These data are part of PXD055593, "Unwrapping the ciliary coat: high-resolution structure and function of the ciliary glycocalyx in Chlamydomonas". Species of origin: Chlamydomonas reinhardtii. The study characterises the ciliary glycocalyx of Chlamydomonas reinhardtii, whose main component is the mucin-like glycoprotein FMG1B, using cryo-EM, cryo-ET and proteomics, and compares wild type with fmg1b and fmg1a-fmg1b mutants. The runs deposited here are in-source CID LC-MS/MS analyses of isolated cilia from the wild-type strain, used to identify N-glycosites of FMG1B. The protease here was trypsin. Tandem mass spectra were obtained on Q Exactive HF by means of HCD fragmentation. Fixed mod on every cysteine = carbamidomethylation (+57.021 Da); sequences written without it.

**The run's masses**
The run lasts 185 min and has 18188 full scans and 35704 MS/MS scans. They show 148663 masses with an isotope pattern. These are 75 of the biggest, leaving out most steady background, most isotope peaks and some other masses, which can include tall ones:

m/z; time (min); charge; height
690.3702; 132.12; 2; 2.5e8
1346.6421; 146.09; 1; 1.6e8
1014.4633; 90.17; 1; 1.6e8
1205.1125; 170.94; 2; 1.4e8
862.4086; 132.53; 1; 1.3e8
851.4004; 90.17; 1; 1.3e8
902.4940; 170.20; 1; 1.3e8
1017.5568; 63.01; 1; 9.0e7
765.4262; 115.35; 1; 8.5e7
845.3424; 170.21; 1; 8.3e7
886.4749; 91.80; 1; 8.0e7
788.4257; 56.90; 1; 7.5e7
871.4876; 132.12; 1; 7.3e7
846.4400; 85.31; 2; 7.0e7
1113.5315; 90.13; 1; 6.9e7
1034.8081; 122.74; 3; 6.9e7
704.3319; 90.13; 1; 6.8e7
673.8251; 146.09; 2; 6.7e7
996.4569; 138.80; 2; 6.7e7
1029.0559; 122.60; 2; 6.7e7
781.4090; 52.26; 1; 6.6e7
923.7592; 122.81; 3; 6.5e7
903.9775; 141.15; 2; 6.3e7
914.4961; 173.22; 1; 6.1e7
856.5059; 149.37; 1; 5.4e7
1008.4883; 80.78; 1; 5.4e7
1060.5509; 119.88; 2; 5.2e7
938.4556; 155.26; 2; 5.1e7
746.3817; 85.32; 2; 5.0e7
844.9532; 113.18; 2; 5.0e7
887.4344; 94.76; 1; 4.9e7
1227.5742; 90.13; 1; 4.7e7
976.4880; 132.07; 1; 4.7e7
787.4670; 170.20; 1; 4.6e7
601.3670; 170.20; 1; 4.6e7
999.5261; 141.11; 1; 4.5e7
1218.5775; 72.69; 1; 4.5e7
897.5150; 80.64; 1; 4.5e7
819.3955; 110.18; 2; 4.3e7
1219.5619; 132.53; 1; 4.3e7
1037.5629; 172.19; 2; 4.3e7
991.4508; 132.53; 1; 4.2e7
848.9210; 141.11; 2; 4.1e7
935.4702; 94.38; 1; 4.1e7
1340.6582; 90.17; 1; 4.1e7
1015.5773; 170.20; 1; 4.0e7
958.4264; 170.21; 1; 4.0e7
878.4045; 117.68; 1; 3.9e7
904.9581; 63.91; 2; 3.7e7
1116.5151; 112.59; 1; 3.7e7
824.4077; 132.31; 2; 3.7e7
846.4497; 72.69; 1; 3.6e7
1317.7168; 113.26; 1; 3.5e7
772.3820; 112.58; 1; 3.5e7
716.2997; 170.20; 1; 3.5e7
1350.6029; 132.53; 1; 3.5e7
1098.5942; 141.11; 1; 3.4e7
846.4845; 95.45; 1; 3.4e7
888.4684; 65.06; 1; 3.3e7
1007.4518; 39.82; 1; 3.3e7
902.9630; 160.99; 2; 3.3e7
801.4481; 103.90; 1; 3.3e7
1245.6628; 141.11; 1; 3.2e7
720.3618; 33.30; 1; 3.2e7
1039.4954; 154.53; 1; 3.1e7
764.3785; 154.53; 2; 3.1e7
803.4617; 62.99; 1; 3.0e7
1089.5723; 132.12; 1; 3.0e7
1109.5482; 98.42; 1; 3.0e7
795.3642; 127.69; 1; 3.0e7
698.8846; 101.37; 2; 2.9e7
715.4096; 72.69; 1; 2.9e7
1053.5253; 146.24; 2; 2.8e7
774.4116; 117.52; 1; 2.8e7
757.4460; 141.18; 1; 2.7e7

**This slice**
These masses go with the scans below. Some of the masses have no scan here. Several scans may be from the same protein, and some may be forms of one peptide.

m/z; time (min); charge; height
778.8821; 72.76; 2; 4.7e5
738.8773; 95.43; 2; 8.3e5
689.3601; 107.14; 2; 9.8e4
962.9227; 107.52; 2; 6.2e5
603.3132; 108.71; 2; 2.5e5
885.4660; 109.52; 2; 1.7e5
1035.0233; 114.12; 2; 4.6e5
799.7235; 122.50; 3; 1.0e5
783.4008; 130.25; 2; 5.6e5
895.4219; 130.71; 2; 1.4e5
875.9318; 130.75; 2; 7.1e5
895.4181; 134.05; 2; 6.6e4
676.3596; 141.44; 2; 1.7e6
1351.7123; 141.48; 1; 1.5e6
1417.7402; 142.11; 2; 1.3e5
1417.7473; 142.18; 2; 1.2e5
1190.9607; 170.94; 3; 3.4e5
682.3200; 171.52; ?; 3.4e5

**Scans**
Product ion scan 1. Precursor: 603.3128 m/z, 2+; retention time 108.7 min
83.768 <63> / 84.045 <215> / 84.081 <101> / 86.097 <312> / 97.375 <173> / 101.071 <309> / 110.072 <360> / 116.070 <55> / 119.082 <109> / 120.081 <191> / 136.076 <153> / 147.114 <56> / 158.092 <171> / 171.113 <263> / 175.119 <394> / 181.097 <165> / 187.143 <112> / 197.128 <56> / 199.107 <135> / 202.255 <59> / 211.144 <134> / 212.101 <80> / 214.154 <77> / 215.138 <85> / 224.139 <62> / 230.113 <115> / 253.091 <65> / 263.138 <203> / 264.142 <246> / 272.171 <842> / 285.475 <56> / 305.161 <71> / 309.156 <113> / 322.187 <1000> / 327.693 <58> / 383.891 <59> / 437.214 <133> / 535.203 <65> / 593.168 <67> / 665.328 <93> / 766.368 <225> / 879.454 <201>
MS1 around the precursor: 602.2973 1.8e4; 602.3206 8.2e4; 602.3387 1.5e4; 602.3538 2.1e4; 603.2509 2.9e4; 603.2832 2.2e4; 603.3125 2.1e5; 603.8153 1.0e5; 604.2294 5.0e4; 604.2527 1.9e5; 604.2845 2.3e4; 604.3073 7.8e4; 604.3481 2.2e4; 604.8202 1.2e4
Leading candidate: PTQITLDDFR
Reliability: 99%
From: Flagellar associated protein (CHLRE_02g081050v5, A0A2K3E0J7)
Peak identities: 84.05 (imm. Q-17) | 86.10 (imm. L/I) | 101.07 (imm. Q) | 120.08 (imm. F) | 158.09 (y1-17) | 171.11 (a2) | 175.12 (y1) | 181.10 (b2-18) | 187.14 (internal IT-28) | 197.13 (internal IT-18) | 199.11 (b2) | 212.10 (internal TQ-18) | 215.14 (internal IT) | 230.11 (internal TQ) | 305.16 (y2-17) | 309.16 (b3-18) | 322.19 (y2) | 437.21 (y3) | 665.33 (y5) | 766.37 (y6) | 879.45 (y7)

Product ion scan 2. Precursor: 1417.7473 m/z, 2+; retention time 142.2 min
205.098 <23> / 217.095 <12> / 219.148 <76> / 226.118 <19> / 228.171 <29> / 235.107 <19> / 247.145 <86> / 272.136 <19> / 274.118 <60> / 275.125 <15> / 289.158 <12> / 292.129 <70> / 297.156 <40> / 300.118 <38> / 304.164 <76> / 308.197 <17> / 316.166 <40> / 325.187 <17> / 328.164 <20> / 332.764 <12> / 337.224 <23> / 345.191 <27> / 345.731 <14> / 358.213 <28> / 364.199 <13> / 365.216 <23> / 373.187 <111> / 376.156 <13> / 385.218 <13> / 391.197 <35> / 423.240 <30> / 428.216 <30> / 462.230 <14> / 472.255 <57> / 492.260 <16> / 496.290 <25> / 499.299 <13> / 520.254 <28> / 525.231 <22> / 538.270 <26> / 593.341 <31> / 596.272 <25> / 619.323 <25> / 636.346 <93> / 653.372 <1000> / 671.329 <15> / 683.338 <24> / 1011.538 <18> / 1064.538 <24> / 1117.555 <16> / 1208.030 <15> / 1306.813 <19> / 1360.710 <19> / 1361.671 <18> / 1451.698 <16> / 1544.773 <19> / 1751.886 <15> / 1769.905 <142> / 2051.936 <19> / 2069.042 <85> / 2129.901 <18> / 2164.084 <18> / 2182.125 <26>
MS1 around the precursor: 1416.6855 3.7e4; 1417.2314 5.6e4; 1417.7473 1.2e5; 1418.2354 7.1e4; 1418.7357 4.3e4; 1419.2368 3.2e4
Leading candidate: FVGFSVKPSDPQAITFTATADPGPLNR isolated at M+1
Reliability: 85%
Other contenders: another sequence or form - 15%
From: Flagellar associated protein (CHLRE_02g081050v5, A0A2K3E0J7)
Peak identities: 205.10 (internal GF) | 219.15 (a2) | 226.12 (internal PQ) | 228.17 (internal VK) | 235.11 (internal FS) | 247.15 (b2) | 272.14 (y2-17) | 274.12 (internal GFS-18) | 289.16 (y2) | 292.13 (internal GFS) | 297.16 (internal PQA) | 300.12 (internal PSD) | 304.16 (b3) | 325.19 (internal PLN) | 365.22 (internal PGPL) | 385.22 (y3-17) | 391.20 (internal VGFS) | 428.22 (internal KPSD) | 499.30 (y4) | 520.25 (b5-18) | 525.23 (internal PSDPQ) | 538.27 (b5) | 619.32 (b6-18) | 636.35 (y6-17) | 653.37 (y6) | 1011.54 (y10) | 1064.54 (b10) | 1360.71 (b13) | 1751.89 (y17-18) | 1769.91 (y17) | 2069.04 (y20) | 2164.08 (b21-17)

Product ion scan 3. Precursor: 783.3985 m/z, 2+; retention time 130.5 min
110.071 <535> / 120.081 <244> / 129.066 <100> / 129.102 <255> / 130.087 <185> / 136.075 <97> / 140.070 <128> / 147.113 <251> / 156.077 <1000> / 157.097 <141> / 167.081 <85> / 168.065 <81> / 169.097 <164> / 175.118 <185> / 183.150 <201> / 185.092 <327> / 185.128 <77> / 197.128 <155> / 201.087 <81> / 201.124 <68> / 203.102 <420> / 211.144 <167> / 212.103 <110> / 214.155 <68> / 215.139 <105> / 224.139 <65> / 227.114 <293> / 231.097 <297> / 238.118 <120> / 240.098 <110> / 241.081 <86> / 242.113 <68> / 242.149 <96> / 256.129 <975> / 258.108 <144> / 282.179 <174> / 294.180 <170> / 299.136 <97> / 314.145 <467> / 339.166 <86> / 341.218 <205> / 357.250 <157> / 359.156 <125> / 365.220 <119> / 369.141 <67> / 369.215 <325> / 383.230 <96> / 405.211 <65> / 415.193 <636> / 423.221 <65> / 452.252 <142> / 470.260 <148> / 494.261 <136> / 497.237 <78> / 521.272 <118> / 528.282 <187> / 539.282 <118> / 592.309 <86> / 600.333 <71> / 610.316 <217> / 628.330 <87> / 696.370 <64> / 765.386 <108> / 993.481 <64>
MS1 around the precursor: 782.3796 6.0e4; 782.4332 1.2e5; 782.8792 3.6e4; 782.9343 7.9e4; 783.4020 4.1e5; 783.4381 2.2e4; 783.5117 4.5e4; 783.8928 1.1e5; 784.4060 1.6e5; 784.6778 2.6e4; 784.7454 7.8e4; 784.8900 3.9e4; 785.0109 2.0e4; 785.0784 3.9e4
Leading candidate: TEQLTEEQIAEFK
Reliability: 90%
From: Calmodulin (P04352)
Peak identities: 120.08 (imm. F) | 129.10 (y1-18) | 130.09 (y1-17) | 147.11 (y1) | 203.10 (a2) | 231.10 (b2) | 294.18 (y2) | 359.16 (b3) | 405.21 (y3-18) | 423.22 (y3) | 494.26 (y4) | 993.48 (y8)

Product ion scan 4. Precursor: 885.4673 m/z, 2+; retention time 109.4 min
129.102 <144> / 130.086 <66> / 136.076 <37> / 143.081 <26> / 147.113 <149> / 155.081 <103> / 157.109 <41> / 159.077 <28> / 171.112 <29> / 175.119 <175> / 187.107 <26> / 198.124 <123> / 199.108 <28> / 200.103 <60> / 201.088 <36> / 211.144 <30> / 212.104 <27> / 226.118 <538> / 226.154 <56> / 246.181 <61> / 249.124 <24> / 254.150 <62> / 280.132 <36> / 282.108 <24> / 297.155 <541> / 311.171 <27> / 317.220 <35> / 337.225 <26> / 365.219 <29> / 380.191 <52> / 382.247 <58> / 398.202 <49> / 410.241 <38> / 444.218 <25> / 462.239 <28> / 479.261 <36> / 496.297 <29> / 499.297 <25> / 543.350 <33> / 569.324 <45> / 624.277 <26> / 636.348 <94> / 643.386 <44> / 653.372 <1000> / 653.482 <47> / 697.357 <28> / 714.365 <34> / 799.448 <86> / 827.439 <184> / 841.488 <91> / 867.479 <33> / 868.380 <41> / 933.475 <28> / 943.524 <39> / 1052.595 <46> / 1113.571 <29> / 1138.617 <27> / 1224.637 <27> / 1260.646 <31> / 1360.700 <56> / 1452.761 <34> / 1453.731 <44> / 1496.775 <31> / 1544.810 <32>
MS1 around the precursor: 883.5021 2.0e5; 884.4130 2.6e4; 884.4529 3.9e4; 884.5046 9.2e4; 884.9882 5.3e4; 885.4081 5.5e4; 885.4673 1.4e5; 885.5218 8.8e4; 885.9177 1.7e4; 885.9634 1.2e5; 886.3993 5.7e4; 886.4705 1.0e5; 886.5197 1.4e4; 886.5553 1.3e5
Leading candidate: PQAITFTATADPGPLNR
Reliability: 55%
Other contenders: another sequence or form - 45%
From: Flagellar associated protein (CHLRE_02g081050v5, A0A2K3E0J7), if the peptide is right
Peak identities: 155.08 (internal PG) | 157.11 (y1-18) | 175.12 (y1) | 198.12 (a2) | 200.10 (internal QA) | 211.14 (internal PL) | 226.12 (b2) | 249.12 (internal TF) | 280.13 (b3-17) | 297.16 (b3) | 365.22 (internal PGPL) | 382.25 (a4) | 410.24 (b4) | 479.26 (internal PGPLN) | 499.30 (y4) | 636.35 (y6-17) | 653.37 (y6) | 1544.81 (y15)

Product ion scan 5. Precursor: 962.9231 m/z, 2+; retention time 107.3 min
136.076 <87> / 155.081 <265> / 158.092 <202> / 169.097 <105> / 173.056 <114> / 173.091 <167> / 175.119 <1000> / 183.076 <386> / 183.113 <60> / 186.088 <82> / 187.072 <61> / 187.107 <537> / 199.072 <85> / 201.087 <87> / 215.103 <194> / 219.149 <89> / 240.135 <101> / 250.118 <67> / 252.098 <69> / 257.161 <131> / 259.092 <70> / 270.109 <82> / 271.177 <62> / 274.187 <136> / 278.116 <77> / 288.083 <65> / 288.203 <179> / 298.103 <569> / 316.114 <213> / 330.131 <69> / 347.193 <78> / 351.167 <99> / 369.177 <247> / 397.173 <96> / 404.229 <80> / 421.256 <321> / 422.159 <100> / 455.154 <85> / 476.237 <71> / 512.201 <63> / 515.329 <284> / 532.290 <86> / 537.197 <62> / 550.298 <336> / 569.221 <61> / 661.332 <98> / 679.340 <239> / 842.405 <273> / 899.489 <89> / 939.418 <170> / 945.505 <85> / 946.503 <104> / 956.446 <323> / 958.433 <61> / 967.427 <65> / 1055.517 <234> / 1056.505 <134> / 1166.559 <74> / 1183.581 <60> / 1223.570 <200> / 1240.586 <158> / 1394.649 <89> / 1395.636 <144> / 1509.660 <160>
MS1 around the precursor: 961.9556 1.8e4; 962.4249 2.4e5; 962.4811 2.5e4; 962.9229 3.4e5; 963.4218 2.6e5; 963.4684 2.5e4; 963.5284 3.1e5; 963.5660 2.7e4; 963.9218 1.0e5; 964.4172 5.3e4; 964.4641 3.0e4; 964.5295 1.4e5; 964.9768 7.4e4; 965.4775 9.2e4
Leading candidate: no peptide assigned

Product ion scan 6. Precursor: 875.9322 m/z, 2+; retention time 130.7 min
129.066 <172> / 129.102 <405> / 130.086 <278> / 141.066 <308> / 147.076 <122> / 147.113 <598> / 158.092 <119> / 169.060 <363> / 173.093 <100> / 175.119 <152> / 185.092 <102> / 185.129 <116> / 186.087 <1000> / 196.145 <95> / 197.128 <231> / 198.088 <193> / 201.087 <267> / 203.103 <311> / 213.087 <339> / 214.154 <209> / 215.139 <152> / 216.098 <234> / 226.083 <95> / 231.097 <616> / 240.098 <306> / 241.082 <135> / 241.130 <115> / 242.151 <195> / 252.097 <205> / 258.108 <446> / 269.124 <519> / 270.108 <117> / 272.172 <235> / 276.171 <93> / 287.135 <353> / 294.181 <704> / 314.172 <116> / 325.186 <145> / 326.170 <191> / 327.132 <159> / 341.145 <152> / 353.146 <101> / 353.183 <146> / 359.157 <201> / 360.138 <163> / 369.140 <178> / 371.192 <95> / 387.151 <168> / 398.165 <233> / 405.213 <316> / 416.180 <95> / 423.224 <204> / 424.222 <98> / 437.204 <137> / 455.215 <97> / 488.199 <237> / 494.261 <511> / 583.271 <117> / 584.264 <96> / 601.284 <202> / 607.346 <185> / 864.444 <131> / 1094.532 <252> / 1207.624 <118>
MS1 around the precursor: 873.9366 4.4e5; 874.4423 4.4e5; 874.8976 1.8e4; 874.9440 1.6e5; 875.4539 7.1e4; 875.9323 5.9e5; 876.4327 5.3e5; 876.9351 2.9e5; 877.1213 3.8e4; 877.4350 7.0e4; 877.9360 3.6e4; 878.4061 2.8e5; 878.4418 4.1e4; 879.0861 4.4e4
Against scan 3, this peptide measures about 185.07 Da heavier. Recurring here: scan 3's y1, y2, y3 and y4.
Leading candidate: ANTEQLTEEQIAEFK
Reliability: 99%
From: Calmodulin (P04352)
Peak identities: 129.10 (y1-18) | 130.09 (y1-17) | 147.11 (y1) | 158.09 (a2) | 169.06 (b2-17) | 173.09 (internal AE-28) | 185.13 (internal IA) | 186.09 (b2) | 197.13 (internal LT-18) | 198.09 (internal NT-18) | 201.09 (internal AE) | 203.10 (internal TE-28) | 213.09 (internal TE-18) | 214.15 (internal QL-28) | 215.14 (internal LT) | 216.10 (internal NT) | 231.10 (internal TE) | 240.10 (internal EQ-18) | 242.15 (internal QL) | 258.11 (internal EQ) | 269.12 (b3-18) | 270.11 (b3-17) | 276.17 (y2-18) | 287.14 (b3) | 294.18 (y2) | 314.17 (internal IAE) | 341.15 (internal TEQ-18) | 353.18 (internal EQL-18) | 359.16 (internal TEQ) | 360.14 (internal TEE) | 369.14 (internal EEQ-18) | 371.19 (internal EQL) | 387.15 (internal EEQ) | 398.17 (b4-18) | 405.21 (y3-18) | 416.18 (b4) | 423.22 (y3) | 488.20 (internal TEEQ) | 494.26 (y4) | 607.35 (y5) | 864.44 (y7) | 1094.53 (y9) | 1207.62 (y10)

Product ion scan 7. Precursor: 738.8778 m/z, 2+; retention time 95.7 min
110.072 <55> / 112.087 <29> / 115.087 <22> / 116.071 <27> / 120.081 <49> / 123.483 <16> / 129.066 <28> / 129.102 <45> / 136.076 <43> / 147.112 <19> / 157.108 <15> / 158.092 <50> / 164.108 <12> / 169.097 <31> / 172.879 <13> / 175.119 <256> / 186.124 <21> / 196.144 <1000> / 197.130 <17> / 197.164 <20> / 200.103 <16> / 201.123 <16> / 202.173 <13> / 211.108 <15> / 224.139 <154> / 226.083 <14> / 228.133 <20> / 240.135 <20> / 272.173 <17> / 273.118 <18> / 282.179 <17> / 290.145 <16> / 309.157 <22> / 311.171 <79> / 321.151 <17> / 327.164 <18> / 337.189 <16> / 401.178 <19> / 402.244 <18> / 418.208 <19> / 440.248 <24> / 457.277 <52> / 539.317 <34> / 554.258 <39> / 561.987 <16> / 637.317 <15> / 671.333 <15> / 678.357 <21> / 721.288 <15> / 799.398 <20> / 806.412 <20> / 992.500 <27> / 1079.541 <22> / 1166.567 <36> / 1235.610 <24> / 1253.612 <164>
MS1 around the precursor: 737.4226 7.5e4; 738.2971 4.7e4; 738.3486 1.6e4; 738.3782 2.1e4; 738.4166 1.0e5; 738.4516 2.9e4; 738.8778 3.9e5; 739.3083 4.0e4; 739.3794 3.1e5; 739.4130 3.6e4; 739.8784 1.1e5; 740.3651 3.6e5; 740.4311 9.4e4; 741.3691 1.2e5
Leading candidate: no confident match

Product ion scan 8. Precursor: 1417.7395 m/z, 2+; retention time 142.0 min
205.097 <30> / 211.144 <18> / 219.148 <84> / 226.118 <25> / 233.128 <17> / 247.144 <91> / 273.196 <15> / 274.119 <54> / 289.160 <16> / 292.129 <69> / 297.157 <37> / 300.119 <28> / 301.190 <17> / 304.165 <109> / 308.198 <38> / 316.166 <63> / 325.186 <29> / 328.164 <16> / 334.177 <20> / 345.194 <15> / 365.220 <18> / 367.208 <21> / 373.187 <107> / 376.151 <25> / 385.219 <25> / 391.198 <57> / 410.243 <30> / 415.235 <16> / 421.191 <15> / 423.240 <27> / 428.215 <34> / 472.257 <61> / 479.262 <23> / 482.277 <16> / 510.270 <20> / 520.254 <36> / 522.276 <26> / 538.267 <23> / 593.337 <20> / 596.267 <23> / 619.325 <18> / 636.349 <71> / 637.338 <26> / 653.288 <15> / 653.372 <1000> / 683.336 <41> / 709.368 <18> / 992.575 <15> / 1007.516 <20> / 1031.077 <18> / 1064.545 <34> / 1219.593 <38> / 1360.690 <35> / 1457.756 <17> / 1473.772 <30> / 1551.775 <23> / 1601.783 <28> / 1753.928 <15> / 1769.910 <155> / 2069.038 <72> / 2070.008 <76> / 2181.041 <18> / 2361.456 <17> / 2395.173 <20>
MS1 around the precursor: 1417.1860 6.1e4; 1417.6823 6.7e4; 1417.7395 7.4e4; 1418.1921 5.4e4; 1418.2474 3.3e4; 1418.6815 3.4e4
Leading candidate: FVGFSVKPSDPQAITFTATADPGPLNR isolated at M+1
Reliability: 85%
Other contenders: another sequence or form - 15%
From: Flagellar associated protein (CHLRE_02g081050v5, A0A2K3E0J7)
Peak identities: 205.10 (internal GF) | 211.14 (internal PL) | 219.15 (a2) | 226.12 (internal PQ) | 247.14 (b2) | 274.12 (internal GFS-18) | 289.16 (y2) | 292.13 (internal GFS) | 297.16 (internal PQA) | 300.12 (internal PSD) | 304.17 (b3) | 316.17 (internal FSV-18) | 325.19 (internal PLN) | 334.18 (internal FSV) | 365.22 (internal PGPL) | 385.22 (y3-17) | 391.20 (internal VGFS) | 428.22 (internal KPSD) | 479.26 (internal PGPLN) | 482.28 (y4-17) | 510.27 (a5) | 520.25 (b5-18) | 538.27 (b5) | 596.27 (internal PSDPQA) | 619.33 (b6-18) | 636.35 (y6-17) | 637.34 (b6) | 653.37 (y6) | 1064.55 (b10) | 1360.69 (b13) | 1473.77 (b14) | 1769.91 (y17) | 2069.04 (y20)

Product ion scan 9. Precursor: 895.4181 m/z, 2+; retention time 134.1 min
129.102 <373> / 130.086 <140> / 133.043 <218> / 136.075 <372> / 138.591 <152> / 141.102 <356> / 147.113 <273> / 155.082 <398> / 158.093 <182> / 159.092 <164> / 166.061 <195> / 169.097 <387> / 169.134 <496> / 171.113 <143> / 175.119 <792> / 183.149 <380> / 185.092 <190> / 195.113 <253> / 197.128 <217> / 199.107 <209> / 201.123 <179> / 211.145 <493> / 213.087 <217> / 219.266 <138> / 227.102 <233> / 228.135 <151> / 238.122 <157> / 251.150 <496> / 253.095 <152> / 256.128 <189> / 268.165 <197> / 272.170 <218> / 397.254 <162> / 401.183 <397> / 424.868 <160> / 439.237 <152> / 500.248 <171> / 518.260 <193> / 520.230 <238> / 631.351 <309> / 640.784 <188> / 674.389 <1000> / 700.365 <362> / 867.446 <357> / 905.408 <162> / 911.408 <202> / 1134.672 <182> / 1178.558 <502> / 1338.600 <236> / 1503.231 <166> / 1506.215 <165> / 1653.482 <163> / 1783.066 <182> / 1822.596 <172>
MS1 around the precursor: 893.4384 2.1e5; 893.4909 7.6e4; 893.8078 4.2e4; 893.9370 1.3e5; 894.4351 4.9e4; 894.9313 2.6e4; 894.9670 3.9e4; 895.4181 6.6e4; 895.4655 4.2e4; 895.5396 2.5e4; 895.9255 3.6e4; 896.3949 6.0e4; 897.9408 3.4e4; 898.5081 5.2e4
Leading candidate: PASPVCPAVYLDCQGR
Reliability: 90%
From: Flagellar associated protein (CHLRE_02g081050v5, A0A2K3E0J7)
Peak identities: 133.04 (imm. C(cam)) | 136.08 (imm. Y) | 141.10 (a2) | 158.09 (y1-17) | 169.10 (b2) | 175.12 (y1) | 228.14 (a3) | 238.12 (b3-18) | 256.13 (b3) | 268.17 (internal PAV) | 520.23 (y4) | 911.41 (y7) | 1178.56 (y10) | 1338.60 (y11)

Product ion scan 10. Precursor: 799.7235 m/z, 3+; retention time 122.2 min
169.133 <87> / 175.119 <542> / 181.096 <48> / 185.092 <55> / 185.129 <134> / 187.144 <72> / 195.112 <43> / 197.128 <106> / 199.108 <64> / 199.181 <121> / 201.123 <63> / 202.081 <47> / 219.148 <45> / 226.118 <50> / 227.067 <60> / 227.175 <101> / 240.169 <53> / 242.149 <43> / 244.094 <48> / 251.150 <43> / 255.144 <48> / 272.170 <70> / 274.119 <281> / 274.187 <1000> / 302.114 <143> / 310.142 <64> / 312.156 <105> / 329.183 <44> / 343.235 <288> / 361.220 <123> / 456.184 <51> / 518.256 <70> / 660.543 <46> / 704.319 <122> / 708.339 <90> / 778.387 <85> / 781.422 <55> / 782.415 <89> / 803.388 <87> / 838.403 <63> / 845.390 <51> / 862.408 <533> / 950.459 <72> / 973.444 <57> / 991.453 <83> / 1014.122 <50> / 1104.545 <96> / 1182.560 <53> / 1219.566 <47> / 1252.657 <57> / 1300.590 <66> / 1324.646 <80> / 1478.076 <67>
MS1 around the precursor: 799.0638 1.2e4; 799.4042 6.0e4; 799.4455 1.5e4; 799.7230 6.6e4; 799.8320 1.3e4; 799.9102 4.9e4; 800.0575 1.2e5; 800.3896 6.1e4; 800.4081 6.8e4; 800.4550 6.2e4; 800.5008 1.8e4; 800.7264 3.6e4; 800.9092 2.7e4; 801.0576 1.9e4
Leading candidate: DWLHERPPETSVFVADEDVR
Reliability: 90%
From: Cyclic nucleotide-binding domain-containing protein (CHLRE_16g674550v5, A0A2K3CVH6)
Peak identities: 175.12 (y1) | 195.11 (y3^2) | 274.12 (a2) | 274.19 (y2) | 302.11 (b2) | 518.26 (y4) | 704.32 (y6) | 803.39 (y7) | 950.46 (y8)

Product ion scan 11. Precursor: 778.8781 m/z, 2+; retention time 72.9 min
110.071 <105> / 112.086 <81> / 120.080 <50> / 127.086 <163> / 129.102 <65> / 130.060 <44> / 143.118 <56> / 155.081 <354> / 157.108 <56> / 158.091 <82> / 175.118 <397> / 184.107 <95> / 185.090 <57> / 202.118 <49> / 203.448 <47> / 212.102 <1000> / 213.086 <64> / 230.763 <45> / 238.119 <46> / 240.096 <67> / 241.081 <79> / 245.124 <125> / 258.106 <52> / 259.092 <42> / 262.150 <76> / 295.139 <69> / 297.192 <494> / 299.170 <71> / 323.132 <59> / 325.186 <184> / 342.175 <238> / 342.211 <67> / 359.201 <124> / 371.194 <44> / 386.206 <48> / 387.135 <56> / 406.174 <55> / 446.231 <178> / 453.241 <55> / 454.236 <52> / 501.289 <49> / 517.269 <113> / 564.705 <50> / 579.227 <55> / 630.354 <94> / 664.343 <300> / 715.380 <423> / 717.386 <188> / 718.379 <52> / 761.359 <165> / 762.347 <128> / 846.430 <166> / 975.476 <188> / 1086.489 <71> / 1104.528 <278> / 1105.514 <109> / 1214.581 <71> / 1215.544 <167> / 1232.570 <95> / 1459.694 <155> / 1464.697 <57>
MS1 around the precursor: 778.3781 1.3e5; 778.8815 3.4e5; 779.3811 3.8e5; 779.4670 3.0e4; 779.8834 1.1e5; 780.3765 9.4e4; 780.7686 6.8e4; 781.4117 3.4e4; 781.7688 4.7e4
Leading candidate: PGGLQEEESLASPSR
Reliability: 99%
From: Cyclic nucleotide-binding domain-containing protein (CHLRE_16g674550v5, A0A2K3CVH6)
Peak identities: 112.09 (imm. R-17) | 127.09 (a2) | 155.08 (b2) | 157.11 (y1-18) | 158.09 (y1-17) | 175.12 (y1) | 184.11 (a3) | 185.09 (internal SP) | 212.10 (b3) | 240.10 (internal QE-18) | 241.08 (internal EE-18) | 245.12 (y2-17) | 258.11 (internal QE) | 259.09 (internal EE) | 262.15 (y2) | 297.19 (a4) | 299.17 (internal GLQ) | 325.19 (b4) | 342.18 (y3-17) | 359.20 (y3) | 371.19 (internal LQE) | 446.23 (y4) | 453.24 (b5) | 517.27 (y5) | 630.35 (y6) | 717.39 (y7) | 846.43 (y8) | 975.48 (y9) | 1215.54 (y11-17) | 1232.57 (y11) | 1459.69 (y14)

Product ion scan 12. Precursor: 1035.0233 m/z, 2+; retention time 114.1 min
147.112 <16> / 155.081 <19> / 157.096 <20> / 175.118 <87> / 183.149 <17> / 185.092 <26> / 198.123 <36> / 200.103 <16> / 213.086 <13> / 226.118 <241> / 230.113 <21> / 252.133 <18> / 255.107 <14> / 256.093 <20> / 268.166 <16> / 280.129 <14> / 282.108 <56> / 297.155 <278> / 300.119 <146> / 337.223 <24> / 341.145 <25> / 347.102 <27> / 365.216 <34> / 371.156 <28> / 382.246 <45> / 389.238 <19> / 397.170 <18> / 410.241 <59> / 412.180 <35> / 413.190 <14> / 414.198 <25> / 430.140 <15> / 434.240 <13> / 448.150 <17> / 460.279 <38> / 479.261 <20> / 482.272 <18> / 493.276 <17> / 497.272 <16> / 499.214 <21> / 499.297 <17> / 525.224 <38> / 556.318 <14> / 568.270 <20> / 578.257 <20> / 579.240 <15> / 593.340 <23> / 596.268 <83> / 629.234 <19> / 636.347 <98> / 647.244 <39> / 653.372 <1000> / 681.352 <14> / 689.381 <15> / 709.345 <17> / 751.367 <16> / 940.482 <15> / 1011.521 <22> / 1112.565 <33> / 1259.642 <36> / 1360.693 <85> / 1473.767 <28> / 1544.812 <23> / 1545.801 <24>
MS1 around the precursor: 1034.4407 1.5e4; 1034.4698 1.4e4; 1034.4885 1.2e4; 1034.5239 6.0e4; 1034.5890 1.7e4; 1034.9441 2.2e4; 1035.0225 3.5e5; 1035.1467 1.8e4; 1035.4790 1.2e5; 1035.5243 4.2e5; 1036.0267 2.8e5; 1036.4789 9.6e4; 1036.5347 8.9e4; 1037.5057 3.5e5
Leading candidate: PSDPQAITFTATADPGPLNR
Reliability: 99%
From: Flagellar associated protein (CHLRE_02g081050v5, A0A2K3E0J7)
Peak identities: 155.08 (internal PG) | 157.10 (a2) | 175.12 (y1) | 185.09 (b2) | 198.12 (internal PQ-28) | 200.10 (internal QA) | 213.09 (internal DP) | 226.12 (internal PQ) | 252.13 (internal PGP) | 268.17 (internal GPL) | 282.11 (b3-18) | 297.16 (internal PQA) | 300.12 (b3) | 341.15 (internal DPQ) | 365.22 (internal PGPL) | 397.17 (b4) | 410.24 (internal PQAI) | 412.18 (internal DPQA) | 479.26 (internal PGPLN) | 482.27 (y4-17) | 499.30 (y4) | 525.22 (b5) | 556.32 (y5) | 568.27 (a6) | 578.26 (b6-18) | 579.24 (b6-17) | 596.27 (b6) | 636.35 (y6-17) | 653.37 (y6) | 681.35 (a7) | 709.35 (b7) | 751.37 (y7-17) | 940.48 (y9) | 1011.52 (y10) | 1112.57 (y11) | 1259.64 (y12) | 1360.69 (y13) | 1473.77 (y14) | 1544.81 (y15)

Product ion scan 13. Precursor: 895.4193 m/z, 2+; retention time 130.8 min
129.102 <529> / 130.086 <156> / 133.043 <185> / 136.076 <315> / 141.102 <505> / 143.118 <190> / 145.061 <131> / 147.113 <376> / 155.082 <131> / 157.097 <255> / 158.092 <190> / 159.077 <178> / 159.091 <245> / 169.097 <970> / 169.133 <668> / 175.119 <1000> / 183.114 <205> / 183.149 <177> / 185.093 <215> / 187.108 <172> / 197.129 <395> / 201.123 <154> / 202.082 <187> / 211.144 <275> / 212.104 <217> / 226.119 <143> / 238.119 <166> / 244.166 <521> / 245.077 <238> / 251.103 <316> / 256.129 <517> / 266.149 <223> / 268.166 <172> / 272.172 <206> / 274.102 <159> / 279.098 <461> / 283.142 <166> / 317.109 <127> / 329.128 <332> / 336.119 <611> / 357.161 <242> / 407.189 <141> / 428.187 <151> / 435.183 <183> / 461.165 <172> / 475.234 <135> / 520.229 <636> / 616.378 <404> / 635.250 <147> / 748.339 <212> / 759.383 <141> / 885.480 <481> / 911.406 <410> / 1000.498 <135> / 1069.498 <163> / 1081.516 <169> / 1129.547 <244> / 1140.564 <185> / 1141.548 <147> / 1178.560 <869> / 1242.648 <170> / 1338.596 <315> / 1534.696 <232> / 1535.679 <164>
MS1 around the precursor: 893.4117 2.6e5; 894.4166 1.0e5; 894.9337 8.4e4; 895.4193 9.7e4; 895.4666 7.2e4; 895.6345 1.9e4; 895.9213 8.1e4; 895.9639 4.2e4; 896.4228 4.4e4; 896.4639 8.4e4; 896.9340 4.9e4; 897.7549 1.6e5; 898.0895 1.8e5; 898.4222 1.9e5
The same precursor as scan 9, but 3 min earlier. Recurring here: that scan's b2, b3, y1, y4, y7, y10 and y11.
Leading candidate: PASPVCPAVYLDCQGR
Reliability: 99%
From: Flagellar associated protein (CHLRE_02g081050v5, A0A2K3E0J7)
Peak identities: 133.04 (imm. C(cam)) | 136.08 (imm. Y) | 141.10 (a2) | 158.09 (y1-17) | 169.10 (b2) | 175.12 (y1) | 238.12 (b3-18) | 256.13 (b3) | 268.17 (internal PAV) | 329.13 (internal CPA) | 357.16 (internal PVC) | 520.23 (y4) | 635.25 (y5) | 748.34 (y6) | 911.41 (y7) | 1081.52 (y9) | 1178.56 (y10) | 1338.60 (y11)

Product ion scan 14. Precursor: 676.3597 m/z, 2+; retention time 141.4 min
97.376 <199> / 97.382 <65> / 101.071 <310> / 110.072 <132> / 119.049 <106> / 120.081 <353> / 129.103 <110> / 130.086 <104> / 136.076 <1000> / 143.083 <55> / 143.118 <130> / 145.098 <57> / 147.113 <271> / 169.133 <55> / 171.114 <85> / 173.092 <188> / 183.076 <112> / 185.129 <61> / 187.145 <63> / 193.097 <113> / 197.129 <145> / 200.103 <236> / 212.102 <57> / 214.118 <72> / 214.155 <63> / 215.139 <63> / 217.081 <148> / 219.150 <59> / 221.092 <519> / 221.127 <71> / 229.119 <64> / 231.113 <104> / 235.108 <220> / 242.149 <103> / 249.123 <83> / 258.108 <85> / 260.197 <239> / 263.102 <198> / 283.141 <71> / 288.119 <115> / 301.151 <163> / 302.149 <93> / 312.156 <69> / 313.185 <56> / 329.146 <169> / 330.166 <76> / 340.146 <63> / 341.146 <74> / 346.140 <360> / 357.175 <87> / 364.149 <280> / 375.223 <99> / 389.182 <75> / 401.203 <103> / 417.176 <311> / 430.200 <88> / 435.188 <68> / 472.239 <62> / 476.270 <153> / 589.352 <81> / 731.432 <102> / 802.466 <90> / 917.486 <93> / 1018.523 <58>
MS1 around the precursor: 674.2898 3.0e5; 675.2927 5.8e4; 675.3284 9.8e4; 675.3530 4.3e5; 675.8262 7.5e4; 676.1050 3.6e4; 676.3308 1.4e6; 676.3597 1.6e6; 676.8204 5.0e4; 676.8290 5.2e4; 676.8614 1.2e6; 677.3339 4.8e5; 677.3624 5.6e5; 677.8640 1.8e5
Leading candidate: YGLTDAAALTDLK
Reliability: 99%
From: Flagellar associated protein (CHLRE_02g081050v5, A0A2K3E0J7)
Peak identities: 129.10 (y1-18) | 130.09 (y1-17) | 136.08 (imm. Y) | 147.11 (y1) | 193.10 (a2) | 214.12 (internal AAA) | 221.09 (b2) | 258.11 (internal DAA) | 260.20 (y2) | 288.12 (internal TDA) | 312.16 (internal LTD-18) | 329.15 (internal DAAA) | 330.17 (internal LTD) | 375.22 (y3) | 401.20 (internal LTDA) | 476.27 (y4) | 589.35 (y5) | 731.43 (y7) | 802.47 (y8) | 917.49 (y9) | 1018.52 (y10)

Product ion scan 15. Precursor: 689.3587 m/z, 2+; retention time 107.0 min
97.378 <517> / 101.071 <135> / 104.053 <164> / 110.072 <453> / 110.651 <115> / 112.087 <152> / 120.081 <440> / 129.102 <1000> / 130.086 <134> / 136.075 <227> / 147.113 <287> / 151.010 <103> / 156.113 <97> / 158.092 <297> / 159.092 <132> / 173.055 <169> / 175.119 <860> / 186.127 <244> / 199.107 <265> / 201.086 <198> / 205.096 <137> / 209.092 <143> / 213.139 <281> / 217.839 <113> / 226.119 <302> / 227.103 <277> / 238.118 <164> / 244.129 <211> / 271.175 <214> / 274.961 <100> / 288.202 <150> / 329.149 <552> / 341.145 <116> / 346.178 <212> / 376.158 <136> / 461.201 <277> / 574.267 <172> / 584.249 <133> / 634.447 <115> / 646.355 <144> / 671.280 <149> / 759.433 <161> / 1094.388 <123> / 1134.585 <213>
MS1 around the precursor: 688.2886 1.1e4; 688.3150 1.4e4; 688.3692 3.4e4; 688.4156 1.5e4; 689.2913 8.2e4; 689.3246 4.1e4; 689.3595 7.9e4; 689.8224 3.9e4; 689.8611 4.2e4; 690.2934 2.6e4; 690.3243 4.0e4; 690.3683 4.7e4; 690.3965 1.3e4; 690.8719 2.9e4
Leading candidate: KDGNGFISAAELR
Reliability: 85%
Other contenders: another sequence or form - 15%
From: Calmodulin (P04352)
Peak identities: 112.09 (imm. R-17) | 120.08 (imm. F) | 158.09 (y1-17) | 175.12 (y1) | 226.12 (b2-18) | 227.10 (b2-17) | 244.13 (b2) | 271.18 (y2-17) | 288.20 (y2) | 376.16 (internal GNGF) | 646.36 (y6) | 759.43 (y7) | 1134.59 (y11)

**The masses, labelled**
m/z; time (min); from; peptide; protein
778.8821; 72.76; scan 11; PGGLQEEESLASPSR; Cyclic nucleotide-binding domain-containing protein (A0A2K3CVH6)
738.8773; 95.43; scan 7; unknown; -
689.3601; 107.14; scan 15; KDGNGFISAAELR; Calmodulin (P04352)
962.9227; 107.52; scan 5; unknown; -
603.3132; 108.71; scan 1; PTQITLDDFR; Flagellar associated protein (A0A2K3E0J7)
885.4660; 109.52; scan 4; PQAITFTATADPGPLNR (uncertain); Flagellar associated protein (A0A2K3E0J7), if the peptide is right
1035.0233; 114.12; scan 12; PSDPQAITFTATADPGPLNR; Flagellar associated protein (A0A2K3E0J7)
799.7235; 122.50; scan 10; DWLHERPPETSVFVADEDVR; Cyclic nucleotide-binding domain-containing protein (A0A2K3CVH6)
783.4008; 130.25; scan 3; TEQLTEEQIAEFK; Calmodulin (P04352)
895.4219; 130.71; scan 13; PASPVCPAVYLDCQGR; Flagellar associated protein (A0A2K3E0J7)
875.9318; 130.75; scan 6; ANTEQLTEEQIAEFK; Calmodulin (P04352)
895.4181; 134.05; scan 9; PASPVCPAVYLDCQGR; Flagellar associated protein (A0A2K3E0J7)
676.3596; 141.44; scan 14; YGLTDAAALTDLK; Flagellar associated protein (A0A2K3E0J7)
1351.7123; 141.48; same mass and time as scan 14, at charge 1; YGLTDAAALTDLK; Flagellar associated protein (A0A2K3E0J7)
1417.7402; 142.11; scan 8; FVGFSVKPSDPQAITFTATADPGPLNR isolated at M+1; Flagellar associated protein (A0A2K3E0J7)
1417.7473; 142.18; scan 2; FVGFSVKPSDPQAITFTATADPGPLNR isolated at M+1; Flagellar associated protein (A0A2K3E0J7)
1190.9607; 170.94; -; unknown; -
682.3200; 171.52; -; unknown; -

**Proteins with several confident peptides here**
- Scans 1, 2, 8, 9, 12, 13 and 14: 5 peptides of Flagellar associated protein (CHLRE_02g081050v5, A0A2K3E0J7). These scans cover residues 178-204, 348-357, 360-372 and 459-474 of its 529 residues. Scan 4 may belong here too.
- Scans 3, 6 and 15: 3 peptides of Calmodulin (P04352). These scans cover residues 3-17 and 98-110 of its 163 residues.
- Scans 10 and 11: 2 peptides of Cyclic nucleotide-binding domain-containing protein (CHLRE_16g674550v5, A0A2K3CVH6). These scans cover residues 46-65 and 712-726 of its 1141 residues.